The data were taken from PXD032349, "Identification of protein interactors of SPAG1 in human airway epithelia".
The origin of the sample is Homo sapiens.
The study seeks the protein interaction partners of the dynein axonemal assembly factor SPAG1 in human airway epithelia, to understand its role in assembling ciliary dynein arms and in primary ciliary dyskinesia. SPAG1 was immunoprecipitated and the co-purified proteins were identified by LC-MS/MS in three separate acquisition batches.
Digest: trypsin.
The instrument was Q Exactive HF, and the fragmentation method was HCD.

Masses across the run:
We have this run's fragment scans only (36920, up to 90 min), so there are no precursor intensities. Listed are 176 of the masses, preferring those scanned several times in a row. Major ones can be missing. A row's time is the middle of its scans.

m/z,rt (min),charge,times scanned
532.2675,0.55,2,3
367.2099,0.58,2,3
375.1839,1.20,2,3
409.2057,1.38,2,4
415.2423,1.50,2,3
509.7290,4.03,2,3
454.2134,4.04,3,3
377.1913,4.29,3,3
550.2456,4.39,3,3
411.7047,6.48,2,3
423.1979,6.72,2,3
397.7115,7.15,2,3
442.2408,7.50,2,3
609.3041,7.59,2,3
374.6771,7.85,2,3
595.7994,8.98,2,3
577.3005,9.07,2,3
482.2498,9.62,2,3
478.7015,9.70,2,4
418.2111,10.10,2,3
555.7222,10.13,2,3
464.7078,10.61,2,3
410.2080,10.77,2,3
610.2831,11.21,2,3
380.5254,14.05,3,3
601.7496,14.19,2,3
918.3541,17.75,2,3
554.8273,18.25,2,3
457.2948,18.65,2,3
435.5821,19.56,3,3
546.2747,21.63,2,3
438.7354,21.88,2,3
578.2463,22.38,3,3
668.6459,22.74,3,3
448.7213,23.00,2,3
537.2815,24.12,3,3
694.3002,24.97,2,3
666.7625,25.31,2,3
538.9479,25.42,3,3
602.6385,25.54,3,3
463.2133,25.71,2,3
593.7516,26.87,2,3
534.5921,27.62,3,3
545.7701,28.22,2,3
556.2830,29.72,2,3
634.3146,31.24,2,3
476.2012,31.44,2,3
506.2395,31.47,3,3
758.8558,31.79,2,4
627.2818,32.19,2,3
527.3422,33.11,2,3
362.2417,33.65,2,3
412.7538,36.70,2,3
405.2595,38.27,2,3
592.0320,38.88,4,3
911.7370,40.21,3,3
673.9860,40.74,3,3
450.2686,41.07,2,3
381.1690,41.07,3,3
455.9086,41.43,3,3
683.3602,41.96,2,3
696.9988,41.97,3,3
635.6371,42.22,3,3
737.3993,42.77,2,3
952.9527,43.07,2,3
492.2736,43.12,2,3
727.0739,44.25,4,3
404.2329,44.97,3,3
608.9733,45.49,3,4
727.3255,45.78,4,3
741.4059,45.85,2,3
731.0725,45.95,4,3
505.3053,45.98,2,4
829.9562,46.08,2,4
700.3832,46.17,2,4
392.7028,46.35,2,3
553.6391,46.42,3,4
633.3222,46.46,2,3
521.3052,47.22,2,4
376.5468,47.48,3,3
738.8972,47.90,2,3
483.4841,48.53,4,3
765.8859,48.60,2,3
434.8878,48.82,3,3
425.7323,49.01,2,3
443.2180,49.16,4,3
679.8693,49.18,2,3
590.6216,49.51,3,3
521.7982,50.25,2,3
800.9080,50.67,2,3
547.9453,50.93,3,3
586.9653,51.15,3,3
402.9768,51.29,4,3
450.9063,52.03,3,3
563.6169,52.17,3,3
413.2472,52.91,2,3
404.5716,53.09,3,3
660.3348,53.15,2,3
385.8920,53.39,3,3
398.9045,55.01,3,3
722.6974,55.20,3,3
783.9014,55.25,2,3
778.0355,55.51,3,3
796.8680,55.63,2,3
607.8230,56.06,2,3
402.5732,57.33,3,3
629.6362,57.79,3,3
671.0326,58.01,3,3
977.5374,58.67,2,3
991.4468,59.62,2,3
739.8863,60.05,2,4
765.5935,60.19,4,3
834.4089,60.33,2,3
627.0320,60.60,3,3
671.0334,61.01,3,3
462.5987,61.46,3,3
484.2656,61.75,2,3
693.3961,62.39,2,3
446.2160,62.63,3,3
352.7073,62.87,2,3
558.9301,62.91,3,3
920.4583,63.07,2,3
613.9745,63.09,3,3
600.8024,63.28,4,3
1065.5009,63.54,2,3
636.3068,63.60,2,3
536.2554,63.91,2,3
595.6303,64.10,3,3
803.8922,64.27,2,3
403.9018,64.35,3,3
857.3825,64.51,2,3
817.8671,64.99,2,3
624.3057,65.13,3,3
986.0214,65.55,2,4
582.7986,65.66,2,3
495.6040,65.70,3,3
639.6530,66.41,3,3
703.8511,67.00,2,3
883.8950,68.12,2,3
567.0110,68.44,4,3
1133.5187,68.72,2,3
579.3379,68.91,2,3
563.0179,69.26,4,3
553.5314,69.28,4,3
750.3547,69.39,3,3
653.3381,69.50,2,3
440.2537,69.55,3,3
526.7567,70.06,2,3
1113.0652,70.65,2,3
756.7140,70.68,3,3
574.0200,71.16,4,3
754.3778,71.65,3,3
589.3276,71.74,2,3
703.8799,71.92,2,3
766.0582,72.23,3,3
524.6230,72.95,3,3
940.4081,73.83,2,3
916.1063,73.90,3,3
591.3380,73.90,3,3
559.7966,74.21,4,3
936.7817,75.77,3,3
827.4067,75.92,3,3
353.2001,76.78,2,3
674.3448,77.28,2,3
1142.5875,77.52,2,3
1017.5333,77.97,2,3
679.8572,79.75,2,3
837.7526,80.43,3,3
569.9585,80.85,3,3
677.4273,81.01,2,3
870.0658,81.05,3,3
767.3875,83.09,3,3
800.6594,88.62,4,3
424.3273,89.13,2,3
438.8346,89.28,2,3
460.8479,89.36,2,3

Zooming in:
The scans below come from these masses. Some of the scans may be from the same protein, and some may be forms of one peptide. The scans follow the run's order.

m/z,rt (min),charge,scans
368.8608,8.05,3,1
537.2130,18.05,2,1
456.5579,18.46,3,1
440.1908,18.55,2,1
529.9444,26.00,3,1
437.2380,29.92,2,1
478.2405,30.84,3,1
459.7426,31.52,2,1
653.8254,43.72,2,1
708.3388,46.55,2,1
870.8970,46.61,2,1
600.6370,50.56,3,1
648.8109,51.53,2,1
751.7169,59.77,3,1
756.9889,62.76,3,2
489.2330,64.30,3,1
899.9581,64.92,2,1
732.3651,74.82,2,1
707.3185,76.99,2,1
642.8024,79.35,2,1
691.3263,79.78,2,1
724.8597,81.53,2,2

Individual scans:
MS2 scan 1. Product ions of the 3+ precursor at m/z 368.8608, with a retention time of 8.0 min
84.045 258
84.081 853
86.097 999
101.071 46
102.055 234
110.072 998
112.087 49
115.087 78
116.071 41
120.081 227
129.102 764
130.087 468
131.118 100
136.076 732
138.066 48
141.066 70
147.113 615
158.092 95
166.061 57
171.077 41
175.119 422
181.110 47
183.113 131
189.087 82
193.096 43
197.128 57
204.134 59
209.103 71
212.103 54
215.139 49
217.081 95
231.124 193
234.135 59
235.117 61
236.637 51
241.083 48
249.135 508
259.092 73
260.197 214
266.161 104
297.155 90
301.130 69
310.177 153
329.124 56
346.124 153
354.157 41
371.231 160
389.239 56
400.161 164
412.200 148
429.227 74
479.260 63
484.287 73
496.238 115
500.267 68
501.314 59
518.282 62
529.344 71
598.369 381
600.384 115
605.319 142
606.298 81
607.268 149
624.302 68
Ions assigned:
y1 +K	147.113
y2 +I	260.197
y3 +E	389.239
y4 +E	518.282
y5 +S	605.319
b2 +KH	266.161
b3 +Y	429.227
b4 +A	500.267
y1-H2O	129.102
y1-NH3	130.087
y3-H2O	371.231
b2-NH3	249.135
b3-NH3	412.200
int(SE-CO)	189.087
int(SE)	217.081
int(EE-H2O)	241.083
int(EE)	259.092
int(HY)	301.130
int(SEE)	346.124
immonium E-H2O	84.045
immonium K-NH3	84.081
immonium L/I	86.097
immonium E	102.055
immonium H	110.072
immonium Y	136.076
Proposed peptide: KHYASEEIK (high)

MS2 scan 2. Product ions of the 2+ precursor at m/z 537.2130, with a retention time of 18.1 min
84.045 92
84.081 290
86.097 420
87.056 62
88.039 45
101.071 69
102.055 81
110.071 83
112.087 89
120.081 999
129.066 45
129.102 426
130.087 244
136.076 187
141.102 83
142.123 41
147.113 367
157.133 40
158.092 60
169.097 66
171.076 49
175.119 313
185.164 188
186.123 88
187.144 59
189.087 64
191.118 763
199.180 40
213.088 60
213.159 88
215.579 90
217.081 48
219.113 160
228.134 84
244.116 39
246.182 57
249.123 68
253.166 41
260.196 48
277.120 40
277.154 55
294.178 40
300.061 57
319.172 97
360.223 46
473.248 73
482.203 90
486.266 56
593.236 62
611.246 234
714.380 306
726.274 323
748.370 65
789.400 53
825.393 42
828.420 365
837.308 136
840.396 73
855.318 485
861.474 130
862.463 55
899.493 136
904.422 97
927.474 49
Ions assigned:
y1 +R	175.119
y3 +SG	319.172
y4 +M(+31.99)	482.203
y5 +E	611.246
y6 +D	726.274
y7 +E	855.318
b2 +AF	219.113
y1-NH3	158.092
y5-H2O	593.236
y7-H2O	837.308
a2	191.118
int(FE-CO)	249.123
int(FE)	277.120
immonium E-H2O	84.045
immonium D	88.039
immonium E	102.055
immonium R-NH3	112.087
immonium F	120.081
Proposed peptide: AFEDEM(+31.99)SGR (fairly high)

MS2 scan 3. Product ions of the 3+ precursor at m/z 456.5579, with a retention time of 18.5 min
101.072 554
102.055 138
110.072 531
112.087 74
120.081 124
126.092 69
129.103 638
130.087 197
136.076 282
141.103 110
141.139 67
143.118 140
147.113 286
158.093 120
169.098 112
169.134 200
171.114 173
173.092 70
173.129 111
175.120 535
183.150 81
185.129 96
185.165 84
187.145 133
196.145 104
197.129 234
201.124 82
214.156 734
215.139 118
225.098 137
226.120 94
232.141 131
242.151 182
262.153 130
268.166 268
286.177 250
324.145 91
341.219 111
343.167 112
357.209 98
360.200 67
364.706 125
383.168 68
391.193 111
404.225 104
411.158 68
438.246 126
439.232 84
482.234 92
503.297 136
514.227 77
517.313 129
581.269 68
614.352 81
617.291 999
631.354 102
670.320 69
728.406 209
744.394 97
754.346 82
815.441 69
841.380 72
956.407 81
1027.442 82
Ions assigned:
y1 +R	175.120
y3 +SE	391.193
y5 +PE	617.291
y6 +H	754.346
y7 +S	841.380
y8 +D	956.407
y9 +A	1027.442
y9++	514.227
b2 +(+57.02)-AL	242.151
b3 +V	341.219
y1-NH3	158.093
a1	101.072
a2	214.156
immonium E	102.055
immonium H	110.072
immonium R-NH3	112.087
Proposed peptide: (+57.02)-ALVADSHPESER (medium)

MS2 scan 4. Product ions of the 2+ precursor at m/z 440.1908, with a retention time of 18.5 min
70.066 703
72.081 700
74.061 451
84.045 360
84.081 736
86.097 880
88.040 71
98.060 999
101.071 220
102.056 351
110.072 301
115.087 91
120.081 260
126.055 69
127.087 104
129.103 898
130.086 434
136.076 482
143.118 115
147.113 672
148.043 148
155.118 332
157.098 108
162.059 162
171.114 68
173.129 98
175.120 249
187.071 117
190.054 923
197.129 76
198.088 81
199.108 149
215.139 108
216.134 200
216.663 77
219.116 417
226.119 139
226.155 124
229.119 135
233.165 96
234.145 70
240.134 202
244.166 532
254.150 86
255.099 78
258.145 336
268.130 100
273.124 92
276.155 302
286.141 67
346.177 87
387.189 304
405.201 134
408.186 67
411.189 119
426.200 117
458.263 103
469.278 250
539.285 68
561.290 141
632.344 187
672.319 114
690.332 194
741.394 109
Ions assigned:
y1 +K	147.113
y2 +E	276.155
y3 +E	405.201
y5 +GV	561.290
y6 +E	690.332
b1 +(+42.01)-M(+15.99)	190.054
y1-H2O	129.103
y1-NH3	130.086
y2-H2O	258.145
y3-H2O	387.189
y6-H2O	672.319
b2-CH4SO	255.099
b4-CH4SO	411.189
a1	162.059
int(EGV-H2O)	268.130
int(EGV)	286.141
immonium V	72.081
immonium E-H2O	84.045
immonium K-NH3	84.081
immonium E	102.056
Proposed peptide: (+42.01)-M(+15.99)EGVEEK (high)

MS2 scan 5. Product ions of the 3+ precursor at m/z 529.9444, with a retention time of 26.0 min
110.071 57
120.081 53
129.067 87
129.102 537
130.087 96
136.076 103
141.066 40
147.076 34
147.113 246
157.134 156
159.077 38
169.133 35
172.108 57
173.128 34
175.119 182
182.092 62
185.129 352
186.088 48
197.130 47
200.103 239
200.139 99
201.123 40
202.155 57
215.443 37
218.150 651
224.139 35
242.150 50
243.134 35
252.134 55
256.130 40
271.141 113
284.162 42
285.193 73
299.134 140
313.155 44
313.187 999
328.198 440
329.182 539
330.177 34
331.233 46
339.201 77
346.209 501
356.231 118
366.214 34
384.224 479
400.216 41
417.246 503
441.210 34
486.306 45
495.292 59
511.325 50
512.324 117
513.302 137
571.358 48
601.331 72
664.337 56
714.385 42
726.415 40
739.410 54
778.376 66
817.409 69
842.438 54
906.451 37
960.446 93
Ions assigned:
y1 +K	147.113
y2 +A	218.150
y3 +L	331.233
y6 +DM(+15.99)A	664.337
y7 +N	778.376
b8	739.410
y1-H2O	129.102
y1-NH3	130.087
y2-H2O	200.139
y2-NH3	201.123
y9-CH4SO	842.438
Proposed peptide: KLPSAGQGANDM(+15.99)ALAK (fairly high)

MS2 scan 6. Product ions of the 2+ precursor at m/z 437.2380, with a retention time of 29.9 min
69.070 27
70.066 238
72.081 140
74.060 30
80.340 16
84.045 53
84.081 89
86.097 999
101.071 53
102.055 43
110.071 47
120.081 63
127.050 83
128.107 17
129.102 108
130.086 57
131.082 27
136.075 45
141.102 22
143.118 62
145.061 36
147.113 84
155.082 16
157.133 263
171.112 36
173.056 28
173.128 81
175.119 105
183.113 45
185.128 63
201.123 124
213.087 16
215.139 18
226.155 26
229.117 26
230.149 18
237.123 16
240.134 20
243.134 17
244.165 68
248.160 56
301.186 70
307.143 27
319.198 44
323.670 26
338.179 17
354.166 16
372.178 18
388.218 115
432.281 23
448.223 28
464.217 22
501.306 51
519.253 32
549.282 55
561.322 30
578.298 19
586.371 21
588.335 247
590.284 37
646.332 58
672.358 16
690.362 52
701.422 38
Ions assigned:
y1 +K	147.113
y2 +P	244.165
y3 +G	301.186
y4 +S	388.218
y5 +I	501.306
y6 +S	588.335
y7 +I	701.422
b2 +GD	173.056
y1-H2O	129.102
y1-NH3	130.086
y2-H2O	226.155
a2	145.061
int(GP)	155.082
int(IS-CO)	173.128
int(IS-H2O)	183.113
int(IS)	201.123
int(DI)	229.117
immonium P	70.066
immonium K-NH3	84.081
immonium L/I	86.097
Proposed peptide: GDISISGPK (high)

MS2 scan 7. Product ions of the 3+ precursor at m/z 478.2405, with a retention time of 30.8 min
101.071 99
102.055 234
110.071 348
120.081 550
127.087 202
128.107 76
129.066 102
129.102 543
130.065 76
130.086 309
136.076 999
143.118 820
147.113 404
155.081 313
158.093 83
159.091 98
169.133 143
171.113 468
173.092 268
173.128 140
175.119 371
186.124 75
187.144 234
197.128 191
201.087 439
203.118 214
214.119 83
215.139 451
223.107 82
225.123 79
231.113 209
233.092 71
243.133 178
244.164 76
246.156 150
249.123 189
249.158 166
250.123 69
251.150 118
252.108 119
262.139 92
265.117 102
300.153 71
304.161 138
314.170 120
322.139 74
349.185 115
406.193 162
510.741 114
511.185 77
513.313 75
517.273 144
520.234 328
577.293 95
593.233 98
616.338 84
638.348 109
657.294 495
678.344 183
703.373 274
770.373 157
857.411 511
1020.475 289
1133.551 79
Ions assigned:
y1 +K	147.113
y2 +D	262.139
y4 +SG	406.193
y5 +N	520.234
y6 +H	657.294
y7 +I	770.373
y8 +S	857.411
y9 +Y	1020.475
y9++	510.741
y10 +L	1133.551
b2 +VA	171.113
b3 +E	300.153
y1-H2O	129.102
y1-NH3	130.086
y5-NH3++	252.108
a2	143.118
int(AE-CO)	173.092
int(AE)	201.087
int(EL-CO)	215.139
int(EL-H2O)	225.123
int(EL)	243.133
int(IH)	251.150
int(AEL)	314.170
immonium E	102.055
immonium H	110.071
immonium Y	136.076
Proposed peptide: VAELYSIHNSGDK (high)

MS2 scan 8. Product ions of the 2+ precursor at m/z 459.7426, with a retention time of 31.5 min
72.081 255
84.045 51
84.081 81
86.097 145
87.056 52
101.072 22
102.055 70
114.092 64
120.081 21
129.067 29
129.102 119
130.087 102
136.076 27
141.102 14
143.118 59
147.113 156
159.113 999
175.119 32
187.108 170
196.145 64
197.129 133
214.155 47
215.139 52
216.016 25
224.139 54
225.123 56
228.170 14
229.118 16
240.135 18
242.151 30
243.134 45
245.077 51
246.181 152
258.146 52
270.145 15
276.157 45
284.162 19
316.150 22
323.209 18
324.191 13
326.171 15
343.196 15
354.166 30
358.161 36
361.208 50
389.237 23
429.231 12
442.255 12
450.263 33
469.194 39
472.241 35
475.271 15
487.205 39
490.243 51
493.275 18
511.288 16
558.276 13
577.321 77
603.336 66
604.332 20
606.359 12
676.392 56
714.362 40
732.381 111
Ions assigned:
y1 +K	147.113
y2 +V	246.181
y3 +D	361.208
y4 +E	490.243
y5 +L	603.336
y6 +E	732.381
b2 +SV	187.108
b3 +E	316.150
b4 +L	429.231
b5 +E	558.276
y1-H2O	129.102
y1-NH3	130.087
y2-H2O	228.170
y3-H2O	343.196
y4-H2O	472.241
y6-H2O	714.362
a2	159.113
int(EL-CO)	215.139
int(EL-H2O)	225.123
int(VE)	229.118
int(EL)	243.134
int(ED)	245.077
int(LED)	358.161
int(ELED)	487.205
immonium V	72.081
immonium E-H2O	84.045
immonium K-NH3	84.081
immonium L/I	86.097
immonium E	102.055
Proposed peptide: SVELEDVK (high)

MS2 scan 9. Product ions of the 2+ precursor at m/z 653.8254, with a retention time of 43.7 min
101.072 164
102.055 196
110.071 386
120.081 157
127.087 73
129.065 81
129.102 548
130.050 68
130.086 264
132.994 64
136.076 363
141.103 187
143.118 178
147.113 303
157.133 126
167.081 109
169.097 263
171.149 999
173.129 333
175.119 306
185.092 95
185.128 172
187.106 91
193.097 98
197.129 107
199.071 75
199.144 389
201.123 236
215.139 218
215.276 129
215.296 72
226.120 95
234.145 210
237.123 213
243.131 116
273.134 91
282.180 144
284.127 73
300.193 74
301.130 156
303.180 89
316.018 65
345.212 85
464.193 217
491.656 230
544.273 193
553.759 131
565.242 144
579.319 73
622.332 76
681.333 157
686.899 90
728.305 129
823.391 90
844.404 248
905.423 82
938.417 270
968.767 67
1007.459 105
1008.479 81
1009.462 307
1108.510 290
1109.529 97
Ions assigned:
y1 +K	147.113
y2 +S	234.145
y4 +YF	544.273
y5 +H	681.333
y6 +Y	844.404
y7 +Y	1007.459
y8 +T	1108.510
b2 +VV	199.144
b3 +T	300.193
y1-H2O	129.102
y1-NH3	130.086
b3-H2O	282.180
a2	171.149
int(YYH)	464.193
int(TYYH)	565.242
immonium H	110.071
immonium F	120.081
immonium Y	136.076
Proposed peptide: VVTYYHYFSK (high)

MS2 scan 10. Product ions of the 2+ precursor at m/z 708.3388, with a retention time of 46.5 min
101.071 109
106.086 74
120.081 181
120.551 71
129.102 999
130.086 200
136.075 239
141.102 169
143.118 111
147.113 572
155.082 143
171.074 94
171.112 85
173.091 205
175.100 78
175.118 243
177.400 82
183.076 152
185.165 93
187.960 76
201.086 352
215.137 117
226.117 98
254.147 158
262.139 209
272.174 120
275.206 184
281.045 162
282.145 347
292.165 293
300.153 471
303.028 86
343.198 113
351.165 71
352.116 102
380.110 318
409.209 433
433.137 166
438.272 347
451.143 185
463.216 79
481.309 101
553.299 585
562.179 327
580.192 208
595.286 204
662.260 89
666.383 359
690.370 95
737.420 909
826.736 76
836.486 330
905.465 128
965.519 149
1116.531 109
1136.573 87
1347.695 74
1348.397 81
Ions assigned:
y1 +K	147.113
y2 +K	275.206
y3 +Y	438.272
y4 +D	553.299
y5 +L	666.383
y6 +A	737.420
y7 +V	836.486
y8 +E	965.519
y9 +C(+47.98)	1116.531
b2 +EA	201.086
b3 +V	300.153
b4 +C(+47.98)	451.143
b5 +E	580.192
y1-H2O	129.102
y1-NH3	130.086
b2-H2O	183.076
b3-H2O	282.145
b4-H2O	433.137
b5-H2O	562.179
a2	173.091
int(AV-CO)	143.118
int(AV)	171.112
int(C(+47.98)E)	281.045
int(YK)	292.165
int(VC(+47.98)E)	380.110
int(ALDY)	463.216
immonium Y	136.075
Proposed peptide: EAVC(+47.98)EVALDYKK (fairly high)

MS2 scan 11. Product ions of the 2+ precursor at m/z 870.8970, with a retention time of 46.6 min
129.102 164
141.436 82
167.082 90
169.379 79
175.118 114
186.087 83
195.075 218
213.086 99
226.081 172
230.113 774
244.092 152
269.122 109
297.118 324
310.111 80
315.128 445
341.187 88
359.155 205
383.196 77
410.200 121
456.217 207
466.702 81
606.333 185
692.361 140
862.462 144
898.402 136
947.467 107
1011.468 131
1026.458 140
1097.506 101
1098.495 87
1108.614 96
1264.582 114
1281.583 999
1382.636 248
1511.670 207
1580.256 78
Ions assigned:
y1 +R	175.118
y5	606.333
y7 +M(+31.99)E	898.402
y8 +Q	1026.458
y9 +A	1097.506
y11 +PS	1281.583
y12 +T	1382.636
y13 +E	1511.670
b2 +TQ	230.113
b3 +E	359.155
b2-NH3	213.086
Proposed peptide: TQETPSAQM(+31.99)EGFLNR (fairly high)

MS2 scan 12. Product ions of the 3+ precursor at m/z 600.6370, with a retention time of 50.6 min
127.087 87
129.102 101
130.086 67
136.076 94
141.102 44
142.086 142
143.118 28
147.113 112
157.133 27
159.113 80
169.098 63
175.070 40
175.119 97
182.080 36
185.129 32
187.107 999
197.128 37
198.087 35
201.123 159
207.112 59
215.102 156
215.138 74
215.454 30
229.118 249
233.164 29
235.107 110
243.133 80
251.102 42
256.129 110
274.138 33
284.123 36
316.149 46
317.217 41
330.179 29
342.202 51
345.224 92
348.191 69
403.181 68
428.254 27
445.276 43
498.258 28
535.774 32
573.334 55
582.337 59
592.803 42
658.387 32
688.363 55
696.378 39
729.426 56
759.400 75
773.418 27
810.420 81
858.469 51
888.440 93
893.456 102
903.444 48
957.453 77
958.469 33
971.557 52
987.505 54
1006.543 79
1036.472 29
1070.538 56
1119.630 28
Ions assigned:
y1 +K	147.113
y3 +GI	317.217
y3++	159.113
y4 +Q	445.276
y5 +H	582.337
y6 +N	696.378
y7 +N	810.420
y8 +M(+15.99)	957.453
y9 +L	1070.538
y9++	535.774
b2 +DV	215.102
y1-H2O	129.102
y1-NH3	130.086
y4-NH3	428.254
y8-CH4SO	893.456
y9-CH4SO	1006.543
y10-CH4SO	1119.630
b3-H2O	284.123
a2	187.107
a3	274.138
int(SVE)	316.149
int(VEL)	342.202
int(SSVE)	403.181
Proposed peptide: DVSSVELLM(+15.99)NNHQGIK (high)

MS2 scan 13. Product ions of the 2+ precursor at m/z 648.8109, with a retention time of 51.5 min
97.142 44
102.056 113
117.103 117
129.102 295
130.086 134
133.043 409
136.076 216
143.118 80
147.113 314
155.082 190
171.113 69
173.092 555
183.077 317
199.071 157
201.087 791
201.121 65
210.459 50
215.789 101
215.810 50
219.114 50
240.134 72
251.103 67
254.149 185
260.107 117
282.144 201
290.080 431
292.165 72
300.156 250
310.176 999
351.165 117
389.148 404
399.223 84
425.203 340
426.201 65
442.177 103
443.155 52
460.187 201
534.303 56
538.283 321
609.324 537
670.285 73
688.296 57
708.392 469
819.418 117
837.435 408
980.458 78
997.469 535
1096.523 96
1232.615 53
Relative to scan 10, the neutral mass is about 119.06 Da lighter. The peaks in common include that scan's b2, b3 and y1. Moved by the same mass: scan 10's y9 to 997.469 (y8 here).
Ions assigned:
y1 +K	147.113
y2 +Y	310.176
y3 +D	425.203
y4 +L	538.283
y5 +A	609.324
y6 +V	708.392
y7 +E	837.435
y8 +C(+57.02)	997.469
y9 +V	1096.523
b2 +EA	201.087
b3 +V	300.156
b4 +C(+57.02)	460.187
b6 +EV	688.296
y1-H2O	129.102
y1-NH3	130.086
y2-H2O	292.165
y7-H2O	819.418
b2-H2O	183.077
b3-H2O	282.144
b4-H2O	442.177
b6-H2O	670.285
a1	102.056
a2	173.092
int(AV-CO)	143.118
int(AV)	171.113
int(VC(+57.02))	260.107
int(C(+57.02)E)	290.080
int(VC(+57.02)E)	389.148
int(VALD)	399.223
immonium C(cam)	133.043
immonium Y	136.076
Proposed peptide: EAVC(+57.02)EVALDYK (high)

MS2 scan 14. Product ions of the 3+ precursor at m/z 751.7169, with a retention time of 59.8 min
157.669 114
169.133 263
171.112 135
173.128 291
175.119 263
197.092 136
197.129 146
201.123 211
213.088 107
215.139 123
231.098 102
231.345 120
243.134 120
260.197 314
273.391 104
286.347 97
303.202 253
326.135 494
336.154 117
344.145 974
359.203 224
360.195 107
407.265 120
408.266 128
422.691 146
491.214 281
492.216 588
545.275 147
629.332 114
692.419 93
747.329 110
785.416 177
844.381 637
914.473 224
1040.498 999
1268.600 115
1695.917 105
Ions assigned:
y1 +R	175.119
y3 +SP	359.203
y5 +AD	545.275
y7 +SD	747.329
y8 +P	844.381
y8++	422.691
y10 +PV	1040.498
b6	629.332
b8 +GV	785.416
b9 +E	914.473
Proposed peptide: KQSVAN(+0.98)GVEISVPVPSDADSPR (fairly high)

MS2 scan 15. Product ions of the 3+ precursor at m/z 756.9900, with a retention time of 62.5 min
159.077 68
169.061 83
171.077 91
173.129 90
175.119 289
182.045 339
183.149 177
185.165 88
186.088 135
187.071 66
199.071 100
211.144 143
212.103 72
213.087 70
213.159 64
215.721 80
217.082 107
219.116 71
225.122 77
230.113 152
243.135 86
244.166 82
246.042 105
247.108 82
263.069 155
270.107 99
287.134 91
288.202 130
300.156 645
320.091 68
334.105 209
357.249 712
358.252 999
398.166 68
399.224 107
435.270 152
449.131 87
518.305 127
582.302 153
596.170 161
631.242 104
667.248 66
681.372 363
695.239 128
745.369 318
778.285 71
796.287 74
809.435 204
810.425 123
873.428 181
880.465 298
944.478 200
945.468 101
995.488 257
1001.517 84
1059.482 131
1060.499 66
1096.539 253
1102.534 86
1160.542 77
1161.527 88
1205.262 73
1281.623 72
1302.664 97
Ions assigned:
y1 +R	175.119
y2 +L	288.202
y3 +F	435.270
y4 +M(+15.99)	582.302
y5 +Y	745.369
y6 +Q	873.428
y7 +A	944.478
y8 +D	1059.482
y9 +T	1160.542
b5	596.170
b6 +V	695.239
b7 +T	796.287
y4-CH4SO	518.305
y5-CH4SO	681.372
y7-CH4SO	880.465
y8-CH4SO	995.488
y9-CH4SO	1096.539
y11-CH4SO	1281.623
b7-H2O	778.285
int(TQG)	287.134
Proposed peptide: DMGEM(+31.99)VTQGQTDAQYM(+15.99)FLR (low) / DM(+31.99)GEMVTQGQTDAQYM(+15.99)FLR (very low)
The doubt is over which residue is modified.

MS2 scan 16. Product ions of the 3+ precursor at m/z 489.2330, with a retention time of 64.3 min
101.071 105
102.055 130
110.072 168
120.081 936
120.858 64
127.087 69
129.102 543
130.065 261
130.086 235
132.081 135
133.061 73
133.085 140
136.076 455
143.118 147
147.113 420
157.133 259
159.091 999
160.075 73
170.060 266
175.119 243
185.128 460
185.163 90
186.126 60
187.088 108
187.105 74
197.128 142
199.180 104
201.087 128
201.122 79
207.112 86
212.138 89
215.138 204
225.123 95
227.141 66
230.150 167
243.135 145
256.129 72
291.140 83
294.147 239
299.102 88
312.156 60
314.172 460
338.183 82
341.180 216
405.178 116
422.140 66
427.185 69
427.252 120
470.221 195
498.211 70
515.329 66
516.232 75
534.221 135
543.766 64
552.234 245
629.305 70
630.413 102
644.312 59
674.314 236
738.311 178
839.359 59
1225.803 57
Ions assigned:
y1 +K	147.113
y2 +M(+15.99)	294.147
y4 +EE	552.234
y5 +W	738.311
b2 +LA	185.128
b3 +E	314.172
b4 +I	427.252
b6 +SD	629.305
y1-H2O	129.102
y1-NH3	130.086
y2-CH4SO	230.150
y3-H2O	405.178
y4-H2O	534.221
y5-CH4SO	674.314
a2	157.133
immonium E	102.055
immonium W	159.091
Proposed peptide: LAEISDVWEEM(+15.99)K (high)

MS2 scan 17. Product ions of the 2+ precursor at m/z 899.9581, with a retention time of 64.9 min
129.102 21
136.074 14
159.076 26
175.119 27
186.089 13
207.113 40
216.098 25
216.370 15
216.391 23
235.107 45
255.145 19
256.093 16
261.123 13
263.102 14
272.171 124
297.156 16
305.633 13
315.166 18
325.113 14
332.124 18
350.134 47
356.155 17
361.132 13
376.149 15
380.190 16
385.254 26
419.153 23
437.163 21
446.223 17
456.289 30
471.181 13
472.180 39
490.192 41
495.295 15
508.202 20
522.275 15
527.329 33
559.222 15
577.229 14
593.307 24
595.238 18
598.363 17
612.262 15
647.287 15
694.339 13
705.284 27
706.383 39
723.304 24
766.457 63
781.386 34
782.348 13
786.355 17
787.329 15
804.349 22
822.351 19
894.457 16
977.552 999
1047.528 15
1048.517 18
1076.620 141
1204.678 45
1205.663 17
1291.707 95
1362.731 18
Ions assigned:
y1 +R	175.119
y2 +P	272.171
y3 +I	385.254
y4 +A	456.289
y5 +A	527.329
y6 +A	598.363
y8 +PA	766.457
y10 +PN	977.552
y11 +V	1076.620
y12 +Q	1204.678
y13 +S	1291.707
y14 +A	1362.731
b2 +SF	235.107
b3 +D	350.134
b4 +S	437.163
b5 +A	508.202
b6 +S	595.238
b7 +Q	723.304
b8 +V	822.351
y2-NH3	255.145
b3-H2O	332.124
b4-H2O	419.153
b5-H2O	490.192
b6-H2O	577.229
b7-H2O	705.284
b8-H2O	804.349
a2	207.113
int(SA)	159.076
int(SQ)	216.098
int(FD)	263.102
int(SQV-H2O)	297.156
int(SQV)	315.166
int(DSAS)	361.132
int(PNPA)	380.190
int(PAAAAI)	495.295
Proposed peptide: SFDSASQVPNPAAAAIPR (high)

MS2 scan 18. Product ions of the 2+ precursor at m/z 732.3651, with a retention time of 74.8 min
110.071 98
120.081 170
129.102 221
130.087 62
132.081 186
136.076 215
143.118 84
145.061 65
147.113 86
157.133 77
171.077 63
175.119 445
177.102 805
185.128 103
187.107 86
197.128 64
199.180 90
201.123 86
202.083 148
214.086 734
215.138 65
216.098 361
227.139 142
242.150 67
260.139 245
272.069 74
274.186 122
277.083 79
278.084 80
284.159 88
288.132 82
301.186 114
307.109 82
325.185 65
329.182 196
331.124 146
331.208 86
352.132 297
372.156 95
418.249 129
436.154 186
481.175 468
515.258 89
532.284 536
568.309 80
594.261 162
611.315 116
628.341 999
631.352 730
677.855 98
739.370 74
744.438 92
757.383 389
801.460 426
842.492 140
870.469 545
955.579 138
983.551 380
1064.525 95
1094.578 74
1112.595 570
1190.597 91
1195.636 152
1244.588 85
Ions assigned:
y1 +R	175.119
y5	628.341
y6 +E	757.383
y7 +L	870.469
y8 +L	983.551
y9 +E	1112.595
b2 +(+57.02)-FM(+15.99)	352.132
b3 +E	481.175
b4 +L	594.261
y5-NH3	611.315
y6-H2O	739.370
y9-H2O	1094.578
y10-CH4SO	1195.636
b2-CH4SO	288.132
a1	177.102
int(M(+15.99)E)	277.083
int(PLN)	325.185
immonium F	120.081
Proposed peptide: (+57.02)-FM(+15.99)ELLEPLNER (fairly high)

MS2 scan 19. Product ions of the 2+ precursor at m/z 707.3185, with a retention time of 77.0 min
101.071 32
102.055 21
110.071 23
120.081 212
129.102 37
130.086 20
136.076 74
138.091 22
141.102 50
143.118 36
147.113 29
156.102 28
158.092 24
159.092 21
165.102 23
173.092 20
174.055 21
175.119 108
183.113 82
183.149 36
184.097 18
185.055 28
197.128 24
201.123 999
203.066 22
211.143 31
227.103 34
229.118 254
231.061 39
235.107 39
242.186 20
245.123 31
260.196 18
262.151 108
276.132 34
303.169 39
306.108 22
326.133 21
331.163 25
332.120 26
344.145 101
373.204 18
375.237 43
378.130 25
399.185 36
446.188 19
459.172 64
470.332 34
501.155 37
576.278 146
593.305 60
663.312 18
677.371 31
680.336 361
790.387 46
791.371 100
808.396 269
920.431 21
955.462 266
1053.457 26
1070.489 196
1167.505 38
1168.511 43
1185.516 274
Ions assigned:
y1 +R	175.119
y2 +S	262.151
y3 +L	375.237
y4 +W(+31.99)	593.305
y5 +S	680.336
y6 +Q	808.396
y7 +F	955.462
y8 +D	1070.489
y9 +D	1185.516
b2 +DL	229.118
b3 +D	344.145
b4 +D	459.172
y1-NH3	158.092
y2-NH3	245.123
y4-NH3	576.278
y5-NH3	663.312
y6-H2O	790.387
y6-NH3	791.371
y8-NH3	1053.457
y9-H2O	1167.505
b3-H2O	326.133
a2	201.123
int(DD-CO)	203.066
int(DD)	231.061
int(FQ)	276.132
int(SW(+31.99))	306.108
int(DDF)	378.130
immonium Q	101.071
immonium F	120.081
immonium W	159.092
y9-H2O M+1	1168.511
Proposed peptide: DLDDFQSW(+31.99)LSR (fairly high)

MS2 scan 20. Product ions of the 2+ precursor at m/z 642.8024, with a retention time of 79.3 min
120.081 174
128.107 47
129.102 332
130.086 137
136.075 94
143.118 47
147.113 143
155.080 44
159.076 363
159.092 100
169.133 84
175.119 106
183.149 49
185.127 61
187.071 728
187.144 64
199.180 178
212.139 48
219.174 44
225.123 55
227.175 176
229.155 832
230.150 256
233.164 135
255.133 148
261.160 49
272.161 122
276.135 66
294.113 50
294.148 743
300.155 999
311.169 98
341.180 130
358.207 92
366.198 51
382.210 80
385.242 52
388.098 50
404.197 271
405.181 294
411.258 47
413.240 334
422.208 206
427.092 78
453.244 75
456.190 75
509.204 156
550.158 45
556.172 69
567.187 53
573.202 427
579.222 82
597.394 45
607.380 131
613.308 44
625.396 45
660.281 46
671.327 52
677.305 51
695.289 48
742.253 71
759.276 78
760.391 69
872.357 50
Ions assigned:
y1 +K	147.113
y2 +M(+15.99)	294.148
y3 +Q	422.208
y4 +C(+47.98)	573.202
y5 +W	759.276
y6 +L	872.357
b2 +DA	187.071
b3 +L	300.155
b4 +L	413.240
y1-H2O	129.102
y1-NH3	130.086
y2-CH4SO	230.150
y2-H2O	276.135
y3-CH4SO	358.207
y3-H2O	404.197
y3-NH3	405.181
y4-CH4SO	509.204
y4-NH3	556.172
y5-NH3	742.253
a2	159.076
a3	272.161
a4	385.242
int(AL)	185.127
int(LL-CO)	199.180
int(LL)	227.175
int(C(+47.98)QM(+15.99))	427.092
int(LWC(+47.98)Q)	579.222
immonium W	159.092
Proposed peptide: DALLLWC(+47.98)QM(+15.99)K (fairly high)

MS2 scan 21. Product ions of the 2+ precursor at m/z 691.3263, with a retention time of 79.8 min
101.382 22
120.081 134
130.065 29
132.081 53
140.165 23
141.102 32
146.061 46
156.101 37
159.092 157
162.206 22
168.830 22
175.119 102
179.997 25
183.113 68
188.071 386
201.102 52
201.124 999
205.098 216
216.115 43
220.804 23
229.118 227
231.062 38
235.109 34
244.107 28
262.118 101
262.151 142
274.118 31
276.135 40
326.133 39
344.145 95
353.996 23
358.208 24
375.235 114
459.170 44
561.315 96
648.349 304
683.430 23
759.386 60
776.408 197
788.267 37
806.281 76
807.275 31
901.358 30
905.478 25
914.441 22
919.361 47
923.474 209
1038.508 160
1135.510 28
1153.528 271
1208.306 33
Relative to scan 19, this peptide measures about 31.98 Da lighter. Recurring here: scan 19's b2, b3, b4, y1, y2 and y3. Shifted by that mass: scan 19's y4 to 561.315, y5 to 648.349, y6 to 776.408, y7 to 923.474, y8 to 1038.508.
Ions assigned:
y1 +R	175.119
y2 +S	262.151
y3 +L	375.235
y4 +W	561.315
y5 +S	648.349
y6 +Q	776.408
y7 +F	923.474
y8 +D	1038.508
y9 +D	1153.528
b2 +DL	229.118
b3 +D	344.145
b4 +D	459.170
y3-NH3	358.208
y6-NH3	759.386
y9-H2O	1135.510
b3-H2O	326.133
a2	201.124
int(DD)	231.062
int(SW)	274.118
int(FQ)	276.135
immonium F	120.081
immonium W	159.092
Proposed peptide: DLDDFQSWLSR (high)

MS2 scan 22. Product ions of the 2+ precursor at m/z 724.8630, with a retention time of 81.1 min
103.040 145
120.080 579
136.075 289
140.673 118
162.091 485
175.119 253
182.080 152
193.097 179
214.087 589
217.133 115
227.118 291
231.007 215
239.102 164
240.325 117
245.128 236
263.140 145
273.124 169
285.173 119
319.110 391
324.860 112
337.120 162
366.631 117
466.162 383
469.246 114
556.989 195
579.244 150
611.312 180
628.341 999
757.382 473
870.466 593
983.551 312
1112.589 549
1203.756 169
Compared with scan 18, the neutral mass is about 15.00 Da lighter. Shared peaks include that scan's y1, y5, y6, y7, y8 and y9. Shifted by that mass: that scan's b2 to 337.120, b3 to 466.162, b4 to 579.244.
Ions assigned:
y1 +R	175.119
y5	628.341
y6 +E	757.382
y7 +L	870.466
y8 +L	983.551
y9 +E	1112.589
b2 +(+42.01)-FM(+15.99)	337.120
b3 +E	466.162
b4 +L	579.244
y5-NH3	611.312
b2-CH4SO	273.124
b2-H2O	319.110
a1	162.091
immonium F	120.080
Proposed peptide: (+42.01)-FM(+15.99)ELLEPLNER (fairly high)

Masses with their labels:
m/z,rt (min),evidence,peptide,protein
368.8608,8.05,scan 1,KHYASEEIK,SPTBN1
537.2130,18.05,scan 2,AFEDEM(+31.99)SGR,SPTBN1
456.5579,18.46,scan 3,(+57.02)-ALVADSHPESER (uncertain),"SPTBN1, if the peptide is right"
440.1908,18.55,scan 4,(+42.01)-M(+15.99)EGVEEK,RPL7
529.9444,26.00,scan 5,KLPSAGQGANDM(+15.99)ALAK,SPECC1L
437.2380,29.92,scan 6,GDISISGPK,AHNAK
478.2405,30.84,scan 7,VAELYSIHNSGDK,SPECC1L
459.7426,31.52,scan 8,SVELEDVK,AP1M2 (or a close relative)
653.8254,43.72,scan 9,VVTYYHYFSK,SPTBN1
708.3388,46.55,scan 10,EAVC(+47.98)EVALDYKK,SPTBN1
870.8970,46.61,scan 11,TQETPSAQM(+31.99)EGFLNR,SPTBN1
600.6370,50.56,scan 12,DVSSVELLM(+15.99)NNHQGIK,SPTBN1
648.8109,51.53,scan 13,EAVC(+57.02)EVALDYK,SPTBN1
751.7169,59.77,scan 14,KQSVAN(+0.98)GVEISVPVPSDADSPR,AP1M2
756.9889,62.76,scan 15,DMGEM(+31.99)VTQGQTDAQYM(+15.99)FLR (site uncertain),SPTBN1
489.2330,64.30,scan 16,LAEISDVWEEM(+15.99)K,SPTBN1
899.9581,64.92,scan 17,SFDSASQVPNPAAAAIPR,SPECC1L
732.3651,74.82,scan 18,(+57.02)-FM(+15.99)ELLEPLNER,SPTBN1
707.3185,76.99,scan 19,DLDDFQSW(+31.99)LSR,SPTBN1
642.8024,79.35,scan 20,DALLLWC(+47.98)QM(+15.99)K,SPTBN1 (or a close relative)
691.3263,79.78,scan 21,DLDDFQSWLSR,SPTBN1
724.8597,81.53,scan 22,(+42.01)-FM(+15.99)ELLEPLNER,SPTBN1

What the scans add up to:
- Scans 1, 2, 9, 10, 11, 12, 13, 15, 16, 18, 19, 20, 21 and 22: 12 peptides of Spectrin beta chain, non-erythrocytic 1 (SPTBN1, Q01082). These scans cover residues 177-186, 270-279, 682-690, 1037-1048, 1070-1080, 1123-1141, 1467-1477, 1942-1957, 1981-1989, 2192-2206 and 2259-2270 of its 2364 residues. 1 of the peptides could also come from a close relative. Scan 3 may belong here too.
- Scans 5, 7 and 17: 3 peptides of Cytospin-A (SPECC1L, Q69YQ0). These scans cover residues 137-152, 590-602 and 847-864 of its 1117 residues.
- Scans 8 and 14: 2 peptides of AP-1 complex subunit mu-2 (AP1M2, Q9Y6Q5). These scans cover residues 230-237 and 303-324 of its 423 residues. 1 of the peptides could also come from a close relative.